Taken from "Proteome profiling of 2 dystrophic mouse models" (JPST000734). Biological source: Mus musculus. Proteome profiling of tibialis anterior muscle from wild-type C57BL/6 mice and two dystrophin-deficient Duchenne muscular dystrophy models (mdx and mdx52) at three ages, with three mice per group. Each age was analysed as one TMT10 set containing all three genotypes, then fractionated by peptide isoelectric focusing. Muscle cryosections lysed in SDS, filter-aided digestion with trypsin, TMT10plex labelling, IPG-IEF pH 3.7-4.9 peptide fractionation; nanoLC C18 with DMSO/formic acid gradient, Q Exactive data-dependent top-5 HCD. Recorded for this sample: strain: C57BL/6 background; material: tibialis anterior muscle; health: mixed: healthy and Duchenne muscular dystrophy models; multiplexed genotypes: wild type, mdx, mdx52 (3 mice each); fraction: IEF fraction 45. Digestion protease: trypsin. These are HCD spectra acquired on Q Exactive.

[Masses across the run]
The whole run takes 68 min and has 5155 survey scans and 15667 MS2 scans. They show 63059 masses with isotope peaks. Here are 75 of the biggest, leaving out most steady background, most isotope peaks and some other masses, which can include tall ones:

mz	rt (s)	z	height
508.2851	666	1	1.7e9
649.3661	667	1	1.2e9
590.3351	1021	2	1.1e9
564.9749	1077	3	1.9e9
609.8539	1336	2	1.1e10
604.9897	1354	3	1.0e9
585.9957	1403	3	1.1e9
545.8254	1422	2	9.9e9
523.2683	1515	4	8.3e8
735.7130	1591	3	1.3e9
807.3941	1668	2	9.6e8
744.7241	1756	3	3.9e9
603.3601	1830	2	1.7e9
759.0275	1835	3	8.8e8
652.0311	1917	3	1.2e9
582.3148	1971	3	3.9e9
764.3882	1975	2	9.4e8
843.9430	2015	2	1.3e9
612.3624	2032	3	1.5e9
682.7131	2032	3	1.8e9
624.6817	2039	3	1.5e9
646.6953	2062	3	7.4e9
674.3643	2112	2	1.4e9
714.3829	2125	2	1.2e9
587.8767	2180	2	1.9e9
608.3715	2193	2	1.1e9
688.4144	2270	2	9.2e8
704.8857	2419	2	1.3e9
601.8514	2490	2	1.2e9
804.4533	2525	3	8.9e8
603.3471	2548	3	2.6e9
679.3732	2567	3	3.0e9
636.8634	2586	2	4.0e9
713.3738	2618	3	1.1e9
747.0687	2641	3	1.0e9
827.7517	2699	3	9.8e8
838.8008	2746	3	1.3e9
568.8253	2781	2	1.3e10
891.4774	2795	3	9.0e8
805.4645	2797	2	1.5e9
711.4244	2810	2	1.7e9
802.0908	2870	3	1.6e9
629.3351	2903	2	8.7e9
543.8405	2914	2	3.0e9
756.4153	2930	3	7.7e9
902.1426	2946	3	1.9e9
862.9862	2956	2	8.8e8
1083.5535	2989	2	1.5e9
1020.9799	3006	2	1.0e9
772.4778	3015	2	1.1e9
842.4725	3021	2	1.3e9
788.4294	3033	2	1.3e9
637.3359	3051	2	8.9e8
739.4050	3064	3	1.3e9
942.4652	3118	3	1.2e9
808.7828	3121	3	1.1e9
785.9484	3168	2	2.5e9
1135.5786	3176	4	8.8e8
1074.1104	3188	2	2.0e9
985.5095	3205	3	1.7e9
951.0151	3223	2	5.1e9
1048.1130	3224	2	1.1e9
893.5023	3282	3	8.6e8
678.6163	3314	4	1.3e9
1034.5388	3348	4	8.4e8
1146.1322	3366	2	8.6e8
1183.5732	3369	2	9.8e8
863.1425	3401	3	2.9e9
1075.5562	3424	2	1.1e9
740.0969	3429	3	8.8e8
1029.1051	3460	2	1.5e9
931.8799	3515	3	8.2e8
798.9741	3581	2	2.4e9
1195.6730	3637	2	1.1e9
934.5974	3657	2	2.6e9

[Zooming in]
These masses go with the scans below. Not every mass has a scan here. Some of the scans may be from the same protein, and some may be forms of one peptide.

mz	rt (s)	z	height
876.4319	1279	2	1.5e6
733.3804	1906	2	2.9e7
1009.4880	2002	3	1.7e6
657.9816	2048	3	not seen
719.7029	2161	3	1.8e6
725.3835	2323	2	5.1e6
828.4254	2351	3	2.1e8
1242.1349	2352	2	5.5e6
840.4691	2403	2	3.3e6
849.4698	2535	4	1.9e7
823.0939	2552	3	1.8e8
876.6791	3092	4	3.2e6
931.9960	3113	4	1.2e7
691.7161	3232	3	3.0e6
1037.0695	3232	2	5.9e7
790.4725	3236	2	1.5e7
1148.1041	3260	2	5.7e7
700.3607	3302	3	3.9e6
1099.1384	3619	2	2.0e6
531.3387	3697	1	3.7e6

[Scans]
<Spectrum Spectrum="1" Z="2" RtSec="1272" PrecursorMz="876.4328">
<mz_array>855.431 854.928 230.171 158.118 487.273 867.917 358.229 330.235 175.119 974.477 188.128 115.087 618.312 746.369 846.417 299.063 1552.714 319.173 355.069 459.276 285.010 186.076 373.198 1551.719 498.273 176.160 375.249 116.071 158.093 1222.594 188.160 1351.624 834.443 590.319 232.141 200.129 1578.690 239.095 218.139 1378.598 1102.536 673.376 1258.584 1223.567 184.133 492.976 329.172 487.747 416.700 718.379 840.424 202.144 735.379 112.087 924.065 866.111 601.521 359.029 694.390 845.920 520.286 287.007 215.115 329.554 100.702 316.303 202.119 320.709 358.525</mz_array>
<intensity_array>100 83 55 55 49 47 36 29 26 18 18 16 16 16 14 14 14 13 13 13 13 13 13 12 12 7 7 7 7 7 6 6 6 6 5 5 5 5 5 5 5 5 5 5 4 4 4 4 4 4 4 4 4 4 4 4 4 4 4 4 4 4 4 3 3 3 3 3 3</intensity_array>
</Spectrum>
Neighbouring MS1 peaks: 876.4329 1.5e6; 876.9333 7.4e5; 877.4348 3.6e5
Peptide candidates:
1) [TMT6plex]-QEMQEVQSSRSGR picked at isotope +1 (confidence 55%)
2) [TMT6plex]-QEMQEVQ[Deamidated]SSRSGR (confidence 35%)
Matched peaks for the first candidate: 112.09 is Imm-R-17, 158.09 is y1-17, 175.12 is y1, 215.12 is y2-17, 230.17 is intact tag, 232.14 is y2, 319.17 is y3, 330.24 is a1, 358.23 is b1, 459.28 is a2, 487.27 is b2, 590.32 is a3, 618.31 is b3, 718.38 is a4, 746.37 is b4, 974.48 is b6, 1102.54 is b7, 1258.58 is b9-18

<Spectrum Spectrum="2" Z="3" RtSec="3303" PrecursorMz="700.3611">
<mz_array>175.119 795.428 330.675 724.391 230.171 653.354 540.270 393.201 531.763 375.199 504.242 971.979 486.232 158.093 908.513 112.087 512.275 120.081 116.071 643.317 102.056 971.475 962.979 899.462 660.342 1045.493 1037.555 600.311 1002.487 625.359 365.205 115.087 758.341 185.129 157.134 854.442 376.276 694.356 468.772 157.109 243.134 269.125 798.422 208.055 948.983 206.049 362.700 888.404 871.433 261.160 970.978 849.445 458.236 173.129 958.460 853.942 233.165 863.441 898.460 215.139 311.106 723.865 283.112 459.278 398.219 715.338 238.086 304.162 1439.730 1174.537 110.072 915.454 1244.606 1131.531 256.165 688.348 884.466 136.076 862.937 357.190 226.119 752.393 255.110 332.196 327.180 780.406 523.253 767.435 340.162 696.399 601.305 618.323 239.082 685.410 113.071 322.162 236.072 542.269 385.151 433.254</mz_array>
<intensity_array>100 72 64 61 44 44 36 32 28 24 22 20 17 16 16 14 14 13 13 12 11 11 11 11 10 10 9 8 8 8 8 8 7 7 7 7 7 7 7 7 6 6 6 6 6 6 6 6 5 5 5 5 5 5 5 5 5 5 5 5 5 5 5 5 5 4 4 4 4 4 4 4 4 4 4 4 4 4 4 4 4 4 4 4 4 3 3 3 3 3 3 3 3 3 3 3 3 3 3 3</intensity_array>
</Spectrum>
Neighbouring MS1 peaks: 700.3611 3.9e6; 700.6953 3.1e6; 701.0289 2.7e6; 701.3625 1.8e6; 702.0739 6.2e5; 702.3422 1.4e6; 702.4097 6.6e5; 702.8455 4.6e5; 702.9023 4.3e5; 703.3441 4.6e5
Peptide candidates:
1) [TMT6plex]-M[Dioxidation]FLAALESSLDREAER (confidence 90%)
Matched peaks: 102.06 is Imm-E, 112.09 is Imm-R-17, 120.08 is Imm-F, 157.11 is y1-18, 157.13 is internal LA-28, 158.09 is y1-17, 175.12 is y1, 185.13 is internal LA, 215.14 is internal LE-28, 230.17 is intact tag, 233.17 is internal FL-28, 243.13 is internal LE, 256.17 is internal LAA, 261.16 is internal FL, 304.16 is y2, 322.16 is y5-17^2+, 330.68 is y5^2+, 332.20 is internal FLA, 357.19 is y3-18, 365.21 is a1, 375.20 is y3, 393.20 is b1, 486.23 is y4-18, 504.24 is y4, 512.28 is a2, 523.25 is y9-17^2+, 531.76 is y9^2+, 540.27 is b2, 625.36 is a3, 643.32 is y5-17, 653.35 is b3, 660.34 is y5, 688.35 is y12^2+, 694.36 is precursor-18^3+, 696.40 is a4, 723.87 is y13^2+, 724.39 is b4, 758.34 is y6-17, 767.44 is a5, 780.41 is y14^2+, 795.43 is b5, 798.42 is b12^2+, 853.94 is y15^2+, 854.44 is y15^2+ isotope, 862.94 is b13^2+, 863.44 is b13^2+ isotope, 871.43 is y7-17, 898.46 is b14^2+, 908.51 is b6, 958.46 is y8-17, 962.98 is b15^2+, 1037.56 is b7, 1045.49 is y9-17, 1174.54 is y10-17, 1439.73 is b11

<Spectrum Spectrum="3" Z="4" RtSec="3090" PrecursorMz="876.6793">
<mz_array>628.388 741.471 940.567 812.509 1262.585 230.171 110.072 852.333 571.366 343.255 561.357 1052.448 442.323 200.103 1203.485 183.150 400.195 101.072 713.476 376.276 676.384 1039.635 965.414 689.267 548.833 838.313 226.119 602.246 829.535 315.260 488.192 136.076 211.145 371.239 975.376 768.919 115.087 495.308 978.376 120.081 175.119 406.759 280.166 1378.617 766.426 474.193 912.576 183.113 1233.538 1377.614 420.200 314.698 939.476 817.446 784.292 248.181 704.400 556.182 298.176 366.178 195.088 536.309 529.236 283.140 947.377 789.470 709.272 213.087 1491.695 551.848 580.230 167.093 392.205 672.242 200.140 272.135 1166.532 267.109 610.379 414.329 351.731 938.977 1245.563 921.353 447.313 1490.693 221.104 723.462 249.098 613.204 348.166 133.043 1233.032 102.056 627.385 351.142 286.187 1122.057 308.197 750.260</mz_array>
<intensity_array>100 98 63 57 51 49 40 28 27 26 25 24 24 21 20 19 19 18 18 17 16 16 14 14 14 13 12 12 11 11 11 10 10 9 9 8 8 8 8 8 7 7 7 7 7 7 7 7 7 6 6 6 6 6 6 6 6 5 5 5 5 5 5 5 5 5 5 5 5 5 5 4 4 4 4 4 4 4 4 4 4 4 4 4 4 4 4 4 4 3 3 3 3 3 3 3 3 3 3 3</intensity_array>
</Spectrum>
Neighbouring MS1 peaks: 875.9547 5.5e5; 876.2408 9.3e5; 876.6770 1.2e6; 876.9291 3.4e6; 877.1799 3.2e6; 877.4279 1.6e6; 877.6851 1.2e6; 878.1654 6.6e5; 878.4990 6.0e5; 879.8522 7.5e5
Peptide candidates:
1) [TMT6plex]-LVEGLAQVPQGHC[Carbamidomethyl]EEHLDPLSIYC[Carbamidomethyl]EQD[Dehydrated]R (confidence 90%)
Matched peaks: 101.07 is Imm-Q, 102.06 is Imm-E, 110.07 is Imm-H, 133.04 is Imm-C(cam), 136.08 is Imm-Y, 167.09 is internal GH-28, 175.12 is y1, 183.15 is internal PL-28, 195.09 is internal GH, 200.10 is internal AQ, 211.15 is internal PL, 213.09 is internal DP, 226.12 is internal PQ, 230.17 is intact tag, 249.10 is internal EH-18, 267.11 is internal EH, 272.14 is y2, 280.17 is internal PLS-18, 283.14 is internal PQG, 298.18 is internal PLS, 315.26 is a1, 343.26 is b1, 366.18 is internal HLD, 400.20 is y3, 414.33 is a2, 420.20 is internal PQGH, 442.32 is b2, 529.24 is y4, 556.18 is internal HC[Carbamidomethyl]EE, 571.37 is b3, 580.23 is internal PQGHC[Carbamidomethyl], 610.38 is b4-18, 628.39 is b4, 672.24 is y5-17, 689.27 is y5, 709.27 is internal PQGHC[Carbamidomethyl]E, 713.48 is a5, 723.46 is b5-18, 741.47 is b5, 812.51 is b6, 852.33 is y6, 912.58 is a7, 938.98 is b15^2+, 939.48 is b15^2+ isotope, 940.57 is b7, 965.41 is y7, 1039.64 is b8, 1052.45 is y8, 1233.03 is y20^2+, 1233.54 is y20^2+ isotope, 1245.56 is y10-17, 1262.59 is y10, 1377.61 is y11, 1378.62 is y11 isotope, 1490.69 is y12, 1491.70 is y12 isotope

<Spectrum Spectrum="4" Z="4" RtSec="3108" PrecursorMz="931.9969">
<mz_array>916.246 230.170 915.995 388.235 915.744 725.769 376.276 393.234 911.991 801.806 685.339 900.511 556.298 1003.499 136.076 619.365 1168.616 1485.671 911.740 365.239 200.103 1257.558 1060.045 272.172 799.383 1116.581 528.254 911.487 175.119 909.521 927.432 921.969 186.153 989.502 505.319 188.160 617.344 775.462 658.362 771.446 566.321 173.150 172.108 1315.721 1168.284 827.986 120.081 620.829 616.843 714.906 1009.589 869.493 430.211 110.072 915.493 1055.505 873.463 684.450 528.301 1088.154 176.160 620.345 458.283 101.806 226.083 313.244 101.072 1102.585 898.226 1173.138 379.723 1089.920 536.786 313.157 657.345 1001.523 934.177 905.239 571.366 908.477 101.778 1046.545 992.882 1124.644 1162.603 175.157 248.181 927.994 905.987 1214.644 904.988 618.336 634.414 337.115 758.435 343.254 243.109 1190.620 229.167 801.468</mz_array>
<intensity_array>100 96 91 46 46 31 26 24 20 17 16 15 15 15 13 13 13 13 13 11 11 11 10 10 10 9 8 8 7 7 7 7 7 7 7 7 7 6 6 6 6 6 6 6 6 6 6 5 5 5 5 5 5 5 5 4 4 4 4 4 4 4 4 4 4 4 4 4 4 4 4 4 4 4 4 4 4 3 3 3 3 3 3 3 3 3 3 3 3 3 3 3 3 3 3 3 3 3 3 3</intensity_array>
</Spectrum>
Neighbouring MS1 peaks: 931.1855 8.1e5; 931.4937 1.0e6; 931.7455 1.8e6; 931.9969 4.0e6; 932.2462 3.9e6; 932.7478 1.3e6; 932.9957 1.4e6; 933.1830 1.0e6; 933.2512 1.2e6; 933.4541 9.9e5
Peptide candidates:
1) [TMT6plex]-YYENQQSDLDK[TMT6plex]YIILM[Oxidation]TLQDRNEK[TMT6plex] picked at isotope +1 (confidence 99%)
Matched peaks: 101.07 is Imm-Q, 136.08 is Imm-Y, 230.17 is intact tag, 365.24 is a1, 376.28 is y1, 379.72 is y4-17^2+, 388.24 is y4^2+, 393.23 is b1, 505.32 is y2, 528.30 is a2, 556.30 is b2, 566.32 is y7^2+, 616.84 is y8^2+, 617.34 is y8^2+ isotope, 619.37 is y3, 634.41 is internal K[TMT6plex]YI, 657.35 is a3, 685.34 is b3, 758.44 is y4-17, 775.46 is y4, 799.38 is b4, 873.46 is y5-17, 915.74 is precursor-64^4+, 916.00 is precursor-64^4+ isotope, 916.25 is precursor-64^4+ 2nd isotope, 921.97 is b11^2+, 1001.52 is y6-17, 1003.50 is b12^2+, 1055.51 is b6, 1060.05 is b13^2+, 1116.58 is b14^2+, 1257.56 is b8, 1315.72 is y9-64, 1485.67 is b10

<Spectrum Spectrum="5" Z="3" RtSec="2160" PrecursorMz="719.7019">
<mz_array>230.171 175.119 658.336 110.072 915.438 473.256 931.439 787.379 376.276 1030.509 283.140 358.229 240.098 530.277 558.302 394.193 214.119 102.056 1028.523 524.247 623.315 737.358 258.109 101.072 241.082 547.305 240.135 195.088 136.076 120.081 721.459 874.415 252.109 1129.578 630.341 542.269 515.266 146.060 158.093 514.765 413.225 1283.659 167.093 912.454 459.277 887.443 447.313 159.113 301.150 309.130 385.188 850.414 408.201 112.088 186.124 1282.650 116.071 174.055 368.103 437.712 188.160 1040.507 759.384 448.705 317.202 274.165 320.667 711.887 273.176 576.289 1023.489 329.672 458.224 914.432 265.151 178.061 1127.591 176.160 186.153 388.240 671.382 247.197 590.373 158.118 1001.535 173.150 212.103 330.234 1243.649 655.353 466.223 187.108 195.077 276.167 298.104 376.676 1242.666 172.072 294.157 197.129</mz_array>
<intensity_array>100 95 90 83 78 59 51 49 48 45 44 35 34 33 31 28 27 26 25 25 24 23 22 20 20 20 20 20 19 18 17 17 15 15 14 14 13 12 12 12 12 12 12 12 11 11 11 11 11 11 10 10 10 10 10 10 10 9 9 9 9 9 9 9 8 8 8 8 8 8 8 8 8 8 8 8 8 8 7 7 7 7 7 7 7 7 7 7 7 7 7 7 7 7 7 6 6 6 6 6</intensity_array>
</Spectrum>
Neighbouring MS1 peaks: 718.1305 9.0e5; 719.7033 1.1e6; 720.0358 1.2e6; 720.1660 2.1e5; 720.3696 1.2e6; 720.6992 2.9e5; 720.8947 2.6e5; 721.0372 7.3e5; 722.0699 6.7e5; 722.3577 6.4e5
Peptide candidates:
1) [TMT6plex]-QDGQEQLVVGHNVSFDR (confidence 99%)
Matched peaks: 101.07 is Imm-Q, 102.06 is Imm-E, 110.07 is Imm-H, 112.09 is Imm-R-17, 120.08 is Imm-F, 158.09 is y1-17, 159.11 is internal VS-28, 167.09 is internal GH-28, 175.12 is y1, 186.12 is internal NV-28, 187.11 is internal VS, 195.09 is internal GH, 214.12 is internal NV, 230.17 is intact tag, 240.10 is internal QE-18, 252.11 is internal HN, 258.11 is internal QE, 283.14 is internal NVS-18, 294.16 is internal VGH, 301.15 is internal NVS, 309.13 is internal GHN, 330.23 is a1, 358.23 is b1, 408.20 is internal VGHN, 437.71 is y7^2+, 466.22 is y8^2+, 473.26 is b2, 524.25 is y4, 530.28 is b3, 623.32 is y5, 630.34 is a4, 658.34 is b4, 737.36 is y6, 759.38 is b12-17^2+, 787.38 is b5, 874.42 is y7, 887.44 is a6, 915.44 is b6, 931.44 is y8, 1028.52 is b7, 1030.51 is y9, 1127.59 is b8, 1129.58 is y10, 1242.67 is y11

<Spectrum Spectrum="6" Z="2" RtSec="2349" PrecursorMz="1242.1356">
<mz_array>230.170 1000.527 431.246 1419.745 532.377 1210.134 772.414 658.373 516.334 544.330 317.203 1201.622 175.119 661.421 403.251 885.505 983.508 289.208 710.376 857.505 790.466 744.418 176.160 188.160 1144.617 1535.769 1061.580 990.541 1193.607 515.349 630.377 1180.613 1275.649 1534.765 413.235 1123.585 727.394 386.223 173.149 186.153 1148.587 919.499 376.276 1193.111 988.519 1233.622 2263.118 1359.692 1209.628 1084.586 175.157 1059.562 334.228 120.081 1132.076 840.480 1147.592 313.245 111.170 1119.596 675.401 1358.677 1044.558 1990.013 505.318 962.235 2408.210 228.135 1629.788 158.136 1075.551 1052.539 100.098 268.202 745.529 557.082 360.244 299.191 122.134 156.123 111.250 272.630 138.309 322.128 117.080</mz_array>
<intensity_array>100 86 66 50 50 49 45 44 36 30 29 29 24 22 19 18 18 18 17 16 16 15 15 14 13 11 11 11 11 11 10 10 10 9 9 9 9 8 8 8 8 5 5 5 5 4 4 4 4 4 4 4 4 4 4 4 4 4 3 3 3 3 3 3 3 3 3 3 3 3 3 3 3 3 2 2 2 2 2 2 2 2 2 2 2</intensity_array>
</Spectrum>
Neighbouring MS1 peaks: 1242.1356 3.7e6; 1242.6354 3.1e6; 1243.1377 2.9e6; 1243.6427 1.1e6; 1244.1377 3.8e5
Peptide candidates:
1) [TMT6plex]-SNLNNIDFQM[Oxidation]AAEEEK[TMT6plex]R (confidence 99%)
Matched peaks: 120.08 is Imm-F, 175.12 is y1, 228.14 is internal NL, 230.17 is intact tag, 289.21 is a1, 317.20 is b1, 403.25 is a2, 413.24 is b2-18, 431.25 is b2, 515.35 is y2-17, 516.33 is a3, 532.38 is y2, 544.33 is b3, 630.38 is a4, 658.37 is b4, 661.42 is y3, 744.42 is a5, 772.41 is b5, 790.47 is y4, 857.51 is a6, 885.51 is b6, 919.50 is y5, 983.51 is b7-17, 990.54 is y6, 1000.53 is b7, 1044.56 is y7-17, 1061.58 is y7, 1119.60 is a8, 1144.62 is y8-64, 1147.59 is b8, 1210.13 is precursor-64^2+, 1233.62 is precursor-17^2+, 1275.65 is b9, 1419.75 is y10-64, 1534.77 is y11-64, 1535.77 is y11-64 isotope

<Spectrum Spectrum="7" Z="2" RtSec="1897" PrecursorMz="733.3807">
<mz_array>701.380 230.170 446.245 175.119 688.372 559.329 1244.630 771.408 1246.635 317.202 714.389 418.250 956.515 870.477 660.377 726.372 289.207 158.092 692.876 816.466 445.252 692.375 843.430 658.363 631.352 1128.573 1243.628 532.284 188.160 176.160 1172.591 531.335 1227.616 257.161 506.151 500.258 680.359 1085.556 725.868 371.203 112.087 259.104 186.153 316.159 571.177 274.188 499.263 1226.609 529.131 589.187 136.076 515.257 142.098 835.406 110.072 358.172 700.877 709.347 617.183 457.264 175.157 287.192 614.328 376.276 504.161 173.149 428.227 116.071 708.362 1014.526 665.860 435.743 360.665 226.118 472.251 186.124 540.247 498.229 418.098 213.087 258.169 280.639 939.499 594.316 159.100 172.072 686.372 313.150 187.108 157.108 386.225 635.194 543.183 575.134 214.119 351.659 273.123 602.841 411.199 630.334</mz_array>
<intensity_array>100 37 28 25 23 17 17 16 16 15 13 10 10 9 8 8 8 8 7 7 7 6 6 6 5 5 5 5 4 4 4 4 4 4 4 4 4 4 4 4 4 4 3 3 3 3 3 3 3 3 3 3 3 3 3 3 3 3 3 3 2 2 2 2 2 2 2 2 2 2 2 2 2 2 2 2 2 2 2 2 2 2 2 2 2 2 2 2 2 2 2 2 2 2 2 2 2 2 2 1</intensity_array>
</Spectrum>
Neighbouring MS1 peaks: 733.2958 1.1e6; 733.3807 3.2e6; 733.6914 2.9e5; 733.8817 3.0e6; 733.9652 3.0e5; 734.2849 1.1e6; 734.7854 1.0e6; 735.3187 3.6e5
Peptide candidates:
1) [TMT6plex]-SELEM[Oxidation]VSGNVR (confidence 99%)
Matched peaks: 112.09 is Imm-R-17, 157.11 is y1-18, 158.09 is y1-17, 175.12 is y1, 230.17 is intact tag, 257.16 is y2-17, 259.10 is internal SGN, 274.19 is y2, 289.21 is a1, 317.20 is b1, 358.17 is internal VSGN, 371.20 is y3-17, 418.25 is a2, 445.25 is y4, 446.25 is b2, 515.26 is y5-17, 531.34 is a3, 532.28 is y5, 559.33 is b3, 614.33 is y6-17, 631.35 is y6, 660.38 is a4, 688.37 is b4, 701.38 is precursor-64^2+, 714.39 is y7-64, 771.41 is b5-64, 835.41 is b5, 843.43 is y8-64, 870.48 is b6-64, 956.52 is y9-64, 1014.53 is b8-64, 1085.56 is y10-64, 1128.57 is b9-64

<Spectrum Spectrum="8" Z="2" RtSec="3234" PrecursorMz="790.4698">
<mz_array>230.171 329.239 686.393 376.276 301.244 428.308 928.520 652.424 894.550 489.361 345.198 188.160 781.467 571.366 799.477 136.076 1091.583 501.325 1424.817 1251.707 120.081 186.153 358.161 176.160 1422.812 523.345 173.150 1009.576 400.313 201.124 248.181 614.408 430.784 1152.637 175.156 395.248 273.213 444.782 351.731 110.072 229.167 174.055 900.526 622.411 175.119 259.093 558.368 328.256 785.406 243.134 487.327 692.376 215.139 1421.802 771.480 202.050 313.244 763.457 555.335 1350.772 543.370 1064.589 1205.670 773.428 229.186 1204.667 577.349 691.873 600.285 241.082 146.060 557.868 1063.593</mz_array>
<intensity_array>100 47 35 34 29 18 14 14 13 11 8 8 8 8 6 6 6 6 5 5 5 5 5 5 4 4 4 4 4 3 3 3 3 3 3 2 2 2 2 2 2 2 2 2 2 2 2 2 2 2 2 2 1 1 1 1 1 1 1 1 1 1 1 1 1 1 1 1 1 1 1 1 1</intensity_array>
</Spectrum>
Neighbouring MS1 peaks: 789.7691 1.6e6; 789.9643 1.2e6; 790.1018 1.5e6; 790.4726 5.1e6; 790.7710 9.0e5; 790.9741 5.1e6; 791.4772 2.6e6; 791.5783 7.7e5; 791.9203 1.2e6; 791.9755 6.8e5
Peptide candidates:
1) [TMT6plex]-VVE[Methyl]DIEYLK[TMT6plex] (confidence 90%)
Matched peaks: 136.08 is Imm-Y, 215.14 is internal VE[Methyl]-28, 230.17 is intact tag, 241.08 is internal E[Methyl]D-18, 243.13 is internal VE[Methyl], 259.09 is internal E[Methyl]D, 301.24 is a1, 329.24 is b1, 358.16 is internal VE[Methyl]D, 376.28 is y1, 400.31 is a2, 428.31 is b2, 489.36 is y2, 543.37 is a3, 571.37 is b3, 652.42 is y3, 686.39 is b4, 763.46 is y4-18, 771.48 is a5, 781.47 is y4, 799.48 is b5, 894.55 is y5, 900.53 is a6, 928.52 is b6, 1009.58 is y6, 1063.59 is a7, 1064.59 is a7 isotope, 1091.58 is b7, 1152.64 is y7, 1204.67 is b8, 1205.67 is b8 isotope, 1251.71 is y8

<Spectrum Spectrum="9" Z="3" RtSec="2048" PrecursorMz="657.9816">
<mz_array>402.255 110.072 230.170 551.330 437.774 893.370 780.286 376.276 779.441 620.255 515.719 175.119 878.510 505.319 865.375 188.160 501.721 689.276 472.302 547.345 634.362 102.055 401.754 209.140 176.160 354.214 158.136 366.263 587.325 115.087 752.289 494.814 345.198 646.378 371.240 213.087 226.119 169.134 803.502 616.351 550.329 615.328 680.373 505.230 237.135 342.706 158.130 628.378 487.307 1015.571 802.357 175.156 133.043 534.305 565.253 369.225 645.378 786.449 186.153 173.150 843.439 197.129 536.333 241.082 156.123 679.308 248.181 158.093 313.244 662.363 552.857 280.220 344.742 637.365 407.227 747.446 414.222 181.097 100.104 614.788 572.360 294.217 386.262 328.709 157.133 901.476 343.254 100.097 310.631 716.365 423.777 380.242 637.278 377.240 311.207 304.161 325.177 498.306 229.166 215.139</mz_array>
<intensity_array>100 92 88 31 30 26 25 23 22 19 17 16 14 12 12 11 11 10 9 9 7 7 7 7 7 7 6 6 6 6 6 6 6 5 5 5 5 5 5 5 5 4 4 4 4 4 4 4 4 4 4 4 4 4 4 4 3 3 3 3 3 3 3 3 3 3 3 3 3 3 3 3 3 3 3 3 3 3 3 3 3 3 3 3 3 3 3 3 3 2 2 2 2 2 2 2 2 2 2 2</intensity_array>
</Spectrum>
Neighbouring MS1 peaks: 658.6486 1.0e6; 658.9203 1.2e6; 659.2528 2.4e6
Peptide candidates:
1) [TMT6plex]-DC[Carbamidomethyl]DC[Carbamidomethyl]LHVVEPM[Oxidation]PVR (confidence 99%)
Matched peaks: 102.06 is Imm-E, 110.07 is Imm-H, 133.04 is Imm-C(cam), 158.09 is y1-17, 175.12 is y1, 230.17 is intact tag, 345.20 is b1, 354.21 is y3-17, 371.24 is y3, 505.23 is b2, 515.72 is b6^2+, 551.33 is y5-64, 565.25 is b7^2+, 614.79 is b8^2+, 615.33 is y5, 620.26 is b3, 679.31 is b9^2+, 680.37 is y6-64, 752.29 is a4, 779.44 is y7-64, 780.29 is b4, 843.44 is y7, 865.38 is a5, 878.51 is y8-64, 893.37 is b5, 1015.57 is y9-64

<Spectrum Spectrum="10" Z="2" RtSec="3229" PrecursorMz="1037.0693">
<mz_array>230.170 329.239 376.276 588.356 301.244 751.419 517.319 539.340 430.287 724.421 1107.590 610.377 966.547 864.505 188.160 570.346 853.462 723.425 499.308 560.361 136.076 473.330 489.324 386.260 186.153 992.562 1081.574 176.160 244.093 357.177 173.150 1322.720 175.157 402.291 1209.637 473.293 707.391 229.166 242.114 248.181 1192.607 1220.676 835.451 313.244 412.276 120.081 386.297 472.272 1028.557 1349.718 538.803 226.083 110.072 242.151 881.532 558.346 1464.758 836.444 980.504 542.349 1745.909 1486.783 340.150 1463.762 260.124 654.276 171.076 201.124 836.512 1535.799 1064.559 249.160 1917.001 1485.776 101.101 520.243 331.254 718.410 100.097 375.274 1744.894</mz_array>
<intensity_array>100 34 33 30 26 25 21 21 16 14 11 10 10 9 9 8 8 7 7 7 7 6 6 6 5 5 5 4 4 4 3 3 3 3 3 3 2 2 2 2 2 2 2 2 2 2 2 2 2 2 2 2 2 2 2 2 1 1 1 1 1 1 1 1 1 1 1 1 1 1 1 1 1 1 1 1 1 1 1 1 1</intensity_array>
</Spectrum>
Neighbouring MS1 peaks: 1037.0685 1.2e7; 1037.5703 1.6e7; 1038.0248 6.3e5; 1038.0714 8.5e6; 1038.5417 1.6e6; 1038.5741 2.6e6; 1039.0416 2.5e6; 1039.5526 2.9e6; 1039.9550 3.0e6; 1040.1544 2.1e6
Peptide candidates:
1) [TMT6plex]-VTSAYLQDIENAYK[TMT6plex] (confidence 99%)
Matched peaks: 136.08 is Imm-Y, 230.17 is intact tag, 242.11 is internal TSA-18, 242.15 is internal LQ, 244.09 is internal QD, 260.12 is internal TSA, 301.24 is a1, 329.24 is b1, 357.18 is internal LQD, 376.28 is y1, 402.29 is a2, 412.28 is b2-18, 430.29 is b2, 489.32 is a3, 499.31 is b3-18, 517.32 is b3, 520.24 is internal YLQD, 539.34 is y2, 560.36 is a4, 570.35 is b4-18, 588.36 is b4, 610.38 is y3, 707.39 is y4-17, 723.43 is a5, 724.42 is y4, 751.42 is b5, 835.45 is y5-18, 836.44 is y5-17, 836.51 is a6, 853.46 is y5, 864.51 is b6, 966.55 is y6, 992.56 is b7, 1028.56 is precursor-17^2+, 1081.57 is y7, 1107.59 is b8, 1192.61 is y8-17, 1209.64 is y8, 1220.68 is b9, 1322.72 is y9, 1349.72 is b10, 1463.76 is b11, 1464.76 is b11 isotope, 1485.78 is y10, 1486.78 is y10 isotope, 1744.89 is y13, 1745.91 is y13 isotope

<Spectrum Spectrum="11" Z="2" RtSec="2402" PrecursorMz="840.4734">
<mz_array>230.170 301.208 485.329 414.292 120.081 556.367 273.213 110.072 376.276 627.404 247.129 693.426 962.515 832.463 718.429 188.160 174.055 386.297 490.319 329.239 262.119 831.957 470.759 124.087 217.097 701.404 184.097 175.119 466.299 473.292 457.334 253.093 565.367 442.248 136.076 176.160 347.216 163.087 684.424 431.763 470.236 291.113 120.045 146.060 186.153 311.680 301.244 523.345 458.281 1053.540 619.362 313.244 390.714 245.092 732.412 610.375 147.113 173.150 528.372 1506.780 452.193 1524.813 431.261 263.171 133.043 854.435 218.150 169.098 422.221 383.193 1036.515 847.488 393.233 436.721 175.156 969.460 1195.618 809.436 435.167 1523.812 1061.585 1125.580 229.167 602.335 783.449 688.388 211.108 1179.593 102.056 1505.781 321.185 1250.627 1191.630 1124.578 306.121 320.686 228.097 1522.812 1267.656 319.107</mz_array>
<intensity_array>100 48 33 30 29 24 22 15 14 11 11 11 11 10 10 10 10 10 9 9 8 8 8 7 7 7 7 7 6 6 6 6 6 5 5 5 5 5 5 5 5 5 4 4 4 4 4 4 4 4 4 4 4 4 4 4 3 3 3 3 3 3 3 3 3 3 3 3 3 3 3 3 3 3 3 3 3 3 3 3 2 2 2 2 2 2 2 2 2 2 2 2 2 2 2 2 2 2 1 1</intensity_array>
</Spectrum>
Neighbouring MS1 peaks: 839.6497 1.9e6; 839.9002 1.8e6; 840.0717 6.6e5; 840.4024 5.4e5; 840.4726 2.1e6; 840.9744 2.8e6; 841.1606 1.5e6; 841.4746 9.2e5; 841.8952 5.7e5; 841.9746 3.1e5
Peptide candidates:
1) [TMT6plex]-ALAAAGYDVEK[TMT6plex]N (confidence 99%)
Matched peaks: 102.06 is Imm-E, 136.08 is Imm-Y, 230.17 is intact tag, 273.21 is a1, 301.21 is b1, 386.30 is a2, 414.29 is b2, 457.33 is a3, 473.29 is y2-17, 485.33 is b3, 490.32 is y2, 528.37 is a4, 556.37 is b4, 602.34 is y3-17, 619.36 is y3, 627.40 is b5, 684.42 is b6, 701.40 is y4-17, 718.43 is y4, 831.96 is precursor-17^2+, 832.46 is precursor-17^2+ isotope, 847.49 is b7, 962.52 is b8, 1036.52 is y7-17, 1053.54 is y7, 1061.59 is b9, 1124.58 is y8, 1125.58 is y8 isotope, 1195.62 is y9

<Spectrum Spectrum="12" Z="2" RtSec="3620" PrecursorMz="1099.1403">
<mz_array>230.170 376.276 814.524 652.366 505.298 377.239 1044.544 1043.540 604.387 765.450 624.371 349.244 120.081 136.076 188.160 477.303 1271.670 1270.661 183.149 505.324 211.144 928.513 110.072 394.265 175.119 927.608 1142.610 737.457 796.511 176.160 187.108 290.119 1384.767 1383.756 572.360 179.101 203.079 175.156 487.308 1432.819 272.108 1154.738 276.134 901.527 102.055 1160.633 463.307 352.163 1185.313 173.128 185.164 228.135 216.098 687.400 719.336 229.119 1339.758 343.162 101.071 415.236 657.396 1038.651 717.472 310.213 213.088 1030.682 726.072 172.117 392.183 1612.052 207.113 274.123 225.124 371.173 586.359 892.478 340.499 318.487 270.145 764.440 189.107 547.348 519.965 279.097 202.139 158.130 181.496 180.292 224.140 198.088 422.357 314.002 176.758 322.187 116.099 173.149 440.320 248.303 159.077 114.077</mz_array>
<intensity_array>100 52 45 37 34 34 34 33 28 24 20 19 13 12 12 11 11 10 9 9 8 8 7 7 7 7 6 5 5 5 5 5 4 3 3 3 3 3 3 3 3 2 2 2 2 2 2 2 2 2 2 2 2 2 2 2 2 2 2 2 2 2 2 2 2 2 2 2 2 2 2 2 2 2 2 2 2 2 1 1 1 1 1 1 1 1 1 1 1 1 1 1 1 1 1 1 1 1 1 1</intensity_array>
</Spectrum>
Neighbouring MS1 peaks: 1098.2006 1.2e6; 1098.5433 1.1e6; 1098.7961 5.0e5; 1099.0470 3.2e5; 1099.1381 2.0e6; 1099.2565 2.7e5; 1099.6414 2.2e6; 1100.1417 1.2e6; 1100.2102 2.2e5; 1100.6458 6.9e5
Peptide candidates:
1) [TMT6plex]-FQFLYDVQLPIVEK[TMT6plex] (confidence 99%)
Matched peaks: 101.07 is Imm-Q, 102.06 is Imm-E, 120.08 is Imm-F, 136.08 is Imm-Y, 183.15 is internal LP-28, 211.14 is internal LP, 228.14 is internal VQ, 229.12 is internal VE, 230.17 is intact tag, 276.13 is internal QF, 279.10 is internal YD, 310.21 is internal PIV, 343.16 is internal DVQ, 349.24 is a1, 376.28 is y1, 377.24 is b1, 392.18 is internal LYD, 477.30 is a2, 487.31 is y2-18, 505.30 is b2, 505.32 is y2, 604.39 is y3, 624.37 is a3, 652.37 is b3, 717.47 is y4, 737.46 is a4, 765.45 is b4, 796.51 is y5-18, 814.52 is y5, 927.61 is y6, 928.51 is b5, 1043.54 is b6, 1044.54 is b6 isotope, 1142.61 is b7, 1154.74 is y8, 1270.66 is b8, 1271.67 is b8 isotope, 1383.76 is b9, 1384.77 is b9 isotope, 1432.82 is y10

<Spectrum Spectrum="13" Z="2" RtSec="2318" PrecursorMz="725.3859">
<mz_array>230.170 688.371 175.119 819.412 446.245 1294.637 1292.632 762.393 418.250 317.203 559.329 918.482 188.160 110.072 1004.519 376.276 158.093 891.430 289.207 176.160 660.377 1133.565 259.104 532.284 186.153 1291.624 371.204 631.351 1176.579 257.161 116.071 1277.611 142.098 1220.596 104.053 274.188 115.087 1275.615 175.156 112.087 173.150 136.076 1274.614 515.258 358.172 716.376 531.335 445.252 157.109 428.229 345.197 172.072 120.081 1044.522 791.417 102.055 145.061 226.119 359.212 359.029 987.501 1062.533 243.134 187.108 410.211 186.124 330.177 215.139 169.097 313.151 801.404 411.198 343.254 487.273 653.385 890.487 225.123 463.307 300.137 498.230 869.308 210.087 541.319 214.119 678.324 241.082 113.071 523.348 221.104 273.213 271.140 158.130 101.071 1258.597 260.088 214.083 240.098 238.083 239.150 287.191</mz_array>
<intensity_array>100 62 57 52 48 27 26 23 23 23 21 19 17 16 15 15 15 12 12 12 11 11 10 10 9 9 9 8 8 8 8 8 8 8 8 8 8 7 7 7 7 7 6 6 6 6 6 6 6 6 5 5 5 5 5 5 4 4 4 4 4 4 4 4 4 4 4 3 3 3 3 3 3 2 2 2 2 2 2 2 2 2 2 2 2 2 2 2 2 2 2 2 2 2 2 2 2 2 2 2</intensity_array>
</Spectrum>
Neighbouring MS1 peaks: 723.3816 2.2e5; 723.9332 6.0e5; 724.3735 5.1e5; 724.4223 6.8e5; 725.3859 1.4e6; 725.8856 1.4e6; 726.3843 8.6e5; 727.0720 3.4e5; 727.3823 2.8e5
Compared with scan 7, the neutral mass is about 15.99 Da lighter. The peaks in common include that scan's b2, b3, b4, y1, y2, y4, y5 and y6. Moved by the same mass: scan 7's b5 to 819.41.
Peptide candidates:
1) [TMT6plex]-SELEMVSGNVR (confidence 99%)
Matched peaks: 102.06 is Imm-E, 104.05 is Imm-M, 112.09 is Imm-R-17, 145.06 is internal SG, 157.11 is y1-18, 158.09 is y1-17, 169.10 is internal VS-18, 172.07 is internal GN, 175.12 is y1, 186.12 is internal NV-28, 187.11 is internal VS, 214.12 is internal NV, 215.14 is internal EL-28, 225.12 is internal EL-18, 230.17 is intact tag, 243.13 is internal EL, 257.16 is y2-17, 259.10 is internal SGN, 271.14 is internal GNV, 274.19 is y2, 289.21 is a1, 317.20 is b1, 358.17 is internal VSGN, 371.20 is y3-17, 418.25 is a2, 445.25 is y4, 446.25 is b2, 515.26 is y5-17, 531.34 is a3, 532.28 is y5, 541.32 is b3-18, 559.33 is b3, 631.35 is y6, 660.38 is a4, 688.37 is b4, 716.38 is precursor-18^2+, 762.39 is y7, 791.42 is a5, 801.40 is b5-18, 819.41 is b5, 890.49 is a6, 891.43 is y8, 918.48 is b6, 987.50 is b7-18, 1004.52 is y9, 1044.52 is b8-18, 1062.53 is b8, 1133.57 is y10, 1176.58 is b9

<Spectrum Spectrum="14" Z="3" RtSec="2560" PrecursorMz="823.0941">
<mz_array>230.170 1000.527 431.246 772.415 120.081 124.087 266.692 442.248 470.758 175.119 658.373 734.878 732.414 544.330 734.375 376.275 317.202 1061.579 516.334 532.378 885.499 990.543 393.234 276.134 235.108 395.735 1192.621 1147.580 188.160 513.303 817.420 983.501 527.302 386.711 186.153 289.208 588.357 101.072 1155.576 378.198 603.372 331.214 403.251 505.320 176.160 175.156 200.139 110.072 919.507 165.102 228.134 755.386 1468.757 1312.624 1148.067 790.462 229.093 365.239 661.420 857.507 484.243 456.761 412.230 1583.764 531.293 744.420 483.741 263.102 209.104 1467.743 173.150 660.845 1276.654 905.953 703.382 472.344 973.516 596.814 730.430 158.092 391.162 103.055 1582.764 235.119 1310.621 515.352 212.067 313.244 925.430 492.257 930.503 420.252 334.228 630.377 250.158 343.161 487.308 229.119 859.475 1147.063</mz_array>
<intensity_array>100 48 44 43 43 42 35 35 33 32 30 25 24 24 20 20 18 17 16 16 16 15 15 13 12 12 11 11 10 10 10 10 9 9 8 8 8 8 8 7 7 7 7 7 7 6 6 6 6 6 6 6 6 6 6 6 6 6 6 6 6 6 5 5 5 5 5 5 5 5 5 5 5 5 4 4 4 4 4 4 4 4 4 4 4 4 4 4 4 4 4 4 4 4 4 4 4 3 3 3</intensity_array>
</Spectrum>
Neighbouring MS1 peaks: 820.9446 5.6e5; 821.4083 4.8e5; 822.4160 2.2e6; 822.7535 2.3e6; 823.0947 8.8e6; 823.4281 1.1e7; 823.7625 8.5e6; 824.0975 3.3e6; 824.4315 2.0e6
Against scan 6, the neutral mass is about 16.00 Da lighter. Recurring here: scan 6's b7, y1, y2, y3, y4, y5, y6 and y7.
Peptide candidates:
1) [TMT6plex]-SNLNNIDFQMAAEEEK[TMT6plex]R (confidence 99%)
Matched peaks: 101.07 is Imm-Q, 120.08 is Imm-F, 158.09 is y1-17, 175.12 is y1, 200.14 is internal NL-28, 228.13 is internal NL, 229.09 is internal NN, 229.12 is internal ID, 230.17 is intact tag, 235.11 is internal DF-28, 263.10 is internal DF, 266.69 is y2^2+, 276.13 is internal FQ, 289.21 is a1, 317.20 is b1, 331.21 is y3^2+, 343.16 is internal NID, 391.16 is internal DFQ, 395.74 is y4^2+, 403.25 is a2, 431.25 is b2, 487.31 is internal EK[TMT6plex], 515.35 is y2-17, 516.33 is a3, 527.30 is b3-17, 531.29 is y7^2+, 532.38 is y2, 544.33 is b3, 596.81 is y8^2+, 630.38 is a4, 658.37 is b4, 660.85 is y9^2+, 661.42 is y3, 734.38 is y10^2+, 734.88 is y10^2+ isotope, 744.42 is a5, 755.39 is b5-17, 772.42 is b5, 790.46 is y4, 817.42 is precursor-17^3+, 857.51 is a6, 885.50 is b6, 919.51 is y5, 973.52 is y6-17, 983.50 is b7-17, 990.54 is y6, 1000.53 is b7, 1061.58 is y7, 1192.62 is y8, 1467.74 is y10, 1468.76 is y10 isotope, 1582.76 is y11, 1583.76 is y11 isotope

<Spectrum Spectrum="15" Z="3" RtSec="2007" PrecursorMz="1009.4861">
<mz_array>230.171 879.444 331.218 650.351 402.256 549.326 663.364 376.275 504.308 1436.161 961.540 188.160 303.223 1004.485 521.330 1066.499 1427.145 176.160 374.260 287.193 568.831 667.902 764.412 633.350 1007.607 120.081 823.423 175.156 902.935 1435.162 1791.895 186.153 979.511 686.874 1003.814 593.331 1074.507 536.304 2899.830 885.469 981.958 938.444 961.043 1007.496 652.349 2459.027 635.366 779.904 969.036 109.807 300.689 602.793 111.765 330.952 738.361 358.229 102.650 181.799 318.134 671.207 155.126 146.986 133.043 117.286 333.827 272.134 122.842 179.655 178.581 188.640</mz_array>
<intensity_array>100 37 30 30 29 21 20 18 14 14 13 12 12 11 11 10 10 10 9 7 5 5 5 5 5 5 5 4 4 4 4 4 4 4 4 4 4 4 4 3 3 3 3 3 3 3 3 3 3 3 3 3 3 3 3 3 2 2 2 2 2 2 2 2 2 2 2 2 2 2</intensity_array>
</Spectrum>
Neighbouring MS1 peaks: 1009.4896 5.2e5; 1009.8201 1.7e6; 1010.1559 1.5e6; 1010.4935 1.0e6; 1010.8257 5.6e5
Peptide candidates:
1) [TMT6plex]-TAFNTDQGSAC[Carbamidomethyl]SYEEEK[TMT6plex]GGC[Carbamidomethyl]K[TMT6plex] (confidence 99%)
Matched peaks: 120.08 is Imm-F, 133.04 is Imm-C(cam), 188.64 is y1^2+, 230.17 is intact tag, 303.22 is a1, 331.22 is b1, 374.26 is a2, 376.28 is y1, 402.26 is b2, 504.31 is y5^2+, 521.33 is a3, 536.30 is y2, 549.33 is b3, 568.83 is y6^2+, 593.33 is y3, 633.35 is y7^2+, 650.35 is y4, 663.36 is b4, 764.41 is b5, 879.44 is b6, 902.94 is y11^2+, 938.44 is y12^2+, 979.51 is a7, 981.96 is y13^2+, 1003.81 is precursor-17^3+, 1007.50 is b7, 1007.61 is y5, 1074.51 is y15^2+

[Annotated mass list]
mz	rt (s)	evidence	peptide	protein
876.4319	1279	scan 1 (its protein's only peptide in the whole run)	[TMT6plex]-QEMQEVQSSRSGR picked at isotope +1 (uncertain)	Hnrnpa2b1 (rests on one peptide)
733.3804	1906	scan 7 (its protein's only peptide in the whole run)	[TMT6plex]-SELEM[Oxidation]VSGNVR	Tom1 (rests on one peptide)
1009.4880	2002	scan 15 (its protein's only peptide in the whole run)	[TMT6plex]-TAFNTDQGSAC[Carbamidomethyl]SYEEEK[TMT6plex]GGC[Carbamidomethyl]K[TMT6plex]	Cd47 (or a close relative) (rests on one peptide)
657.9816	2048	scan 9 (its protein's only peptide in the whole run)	[TMT6plex]-DC[Carbamidomethyl]DC[Carbamidomethyl]LHVVEPM[Oxidation]PVR	Tmem9b (rests on one peptide)
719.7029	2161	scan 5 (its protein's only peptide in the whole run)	[TMT6plex]-QDGQEQLVVGHNVSFDR	Polg (rests on one peptide)
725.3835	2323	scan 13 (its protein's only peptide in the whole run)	[TMT6plex]-SELEMVSGNVR	Tom1 (rests on one peptide)
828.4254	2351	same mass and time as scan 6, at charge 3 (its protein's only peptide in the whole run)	[TMT6plex]-SNLNNIDFQM[Oxidation]AAEEEK[TMT6plex]R	Adsl (rests on one peptide)
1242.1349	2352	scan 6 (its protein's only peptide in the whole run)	[TMT6plex]-SNLNNIDFQM[Oxidation]AAEEEK[TMT6plex]R	Adsl (rests on one peptide)
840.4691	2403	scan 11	[TMT6plex]-ALAAAGYDVEK[TMT6plex]N	H1-2 (or a close relative)
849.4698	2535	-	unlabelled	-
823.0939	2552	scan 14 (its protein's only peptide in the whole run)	[TMT6plex]-SNLNNIDFQMAAEEEK[TMT6plex]R	Adsl (rests on one peptide)
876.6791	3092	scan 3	[TMT6plex]-LVEGLAQVPQGHC[Carbamidomethyl]EEHLDPLSIYC[Carbamidomethyl]EQD[Dehydrated]R	Trim72
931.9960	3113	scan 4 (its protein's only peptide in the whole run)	[TMT6plex]-YYENQQSDLDK[TMT6plex]YIILM[Oxidation]TLQDRNEK[TMT6plex] picked at isotope +1	Me3 (rests on one peptide)
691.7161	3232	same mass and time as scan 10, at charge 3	[TMT6plex]-VTSAYLQDIENAYK[TMT6plex]	Ndufa10
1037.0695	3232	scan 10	[TMT6plex]-VTSAYLQDIENAYK[TMT6plex]	Ndufa10
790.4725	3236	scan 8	[TMT6plex]-VVE[Methyl]DIEYLK[TMT6plex]	Ndufa10
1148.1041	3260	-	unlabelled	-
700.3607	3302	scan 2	[TMT6plex]-M[Dioxidation]FLAALESSLDREAER	Trim72
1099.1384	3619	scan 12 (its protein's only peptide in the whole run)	[TMT6plex]-FQFLYDVQLPIVEK[TMT6plex]	Mthfd1l (rests on one peptide)
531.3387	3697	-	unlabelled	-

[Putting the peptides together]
- Scans 2 and 3: 2 peptides of Tripartite motif-containing protein 72 (Trim72, Q1XH17). These scans cover residues 74-101 and 181-196 of its 477 residues.
- Scans 8 and 10: 2 peptides of NADH dehydrogenase [ubiquinone] 1 alpha subcomplex subunit 10, mitochondrial (Ndufa10, Q99LC3). These scans cover residues 229-242 and 269-277 of its 355 residues.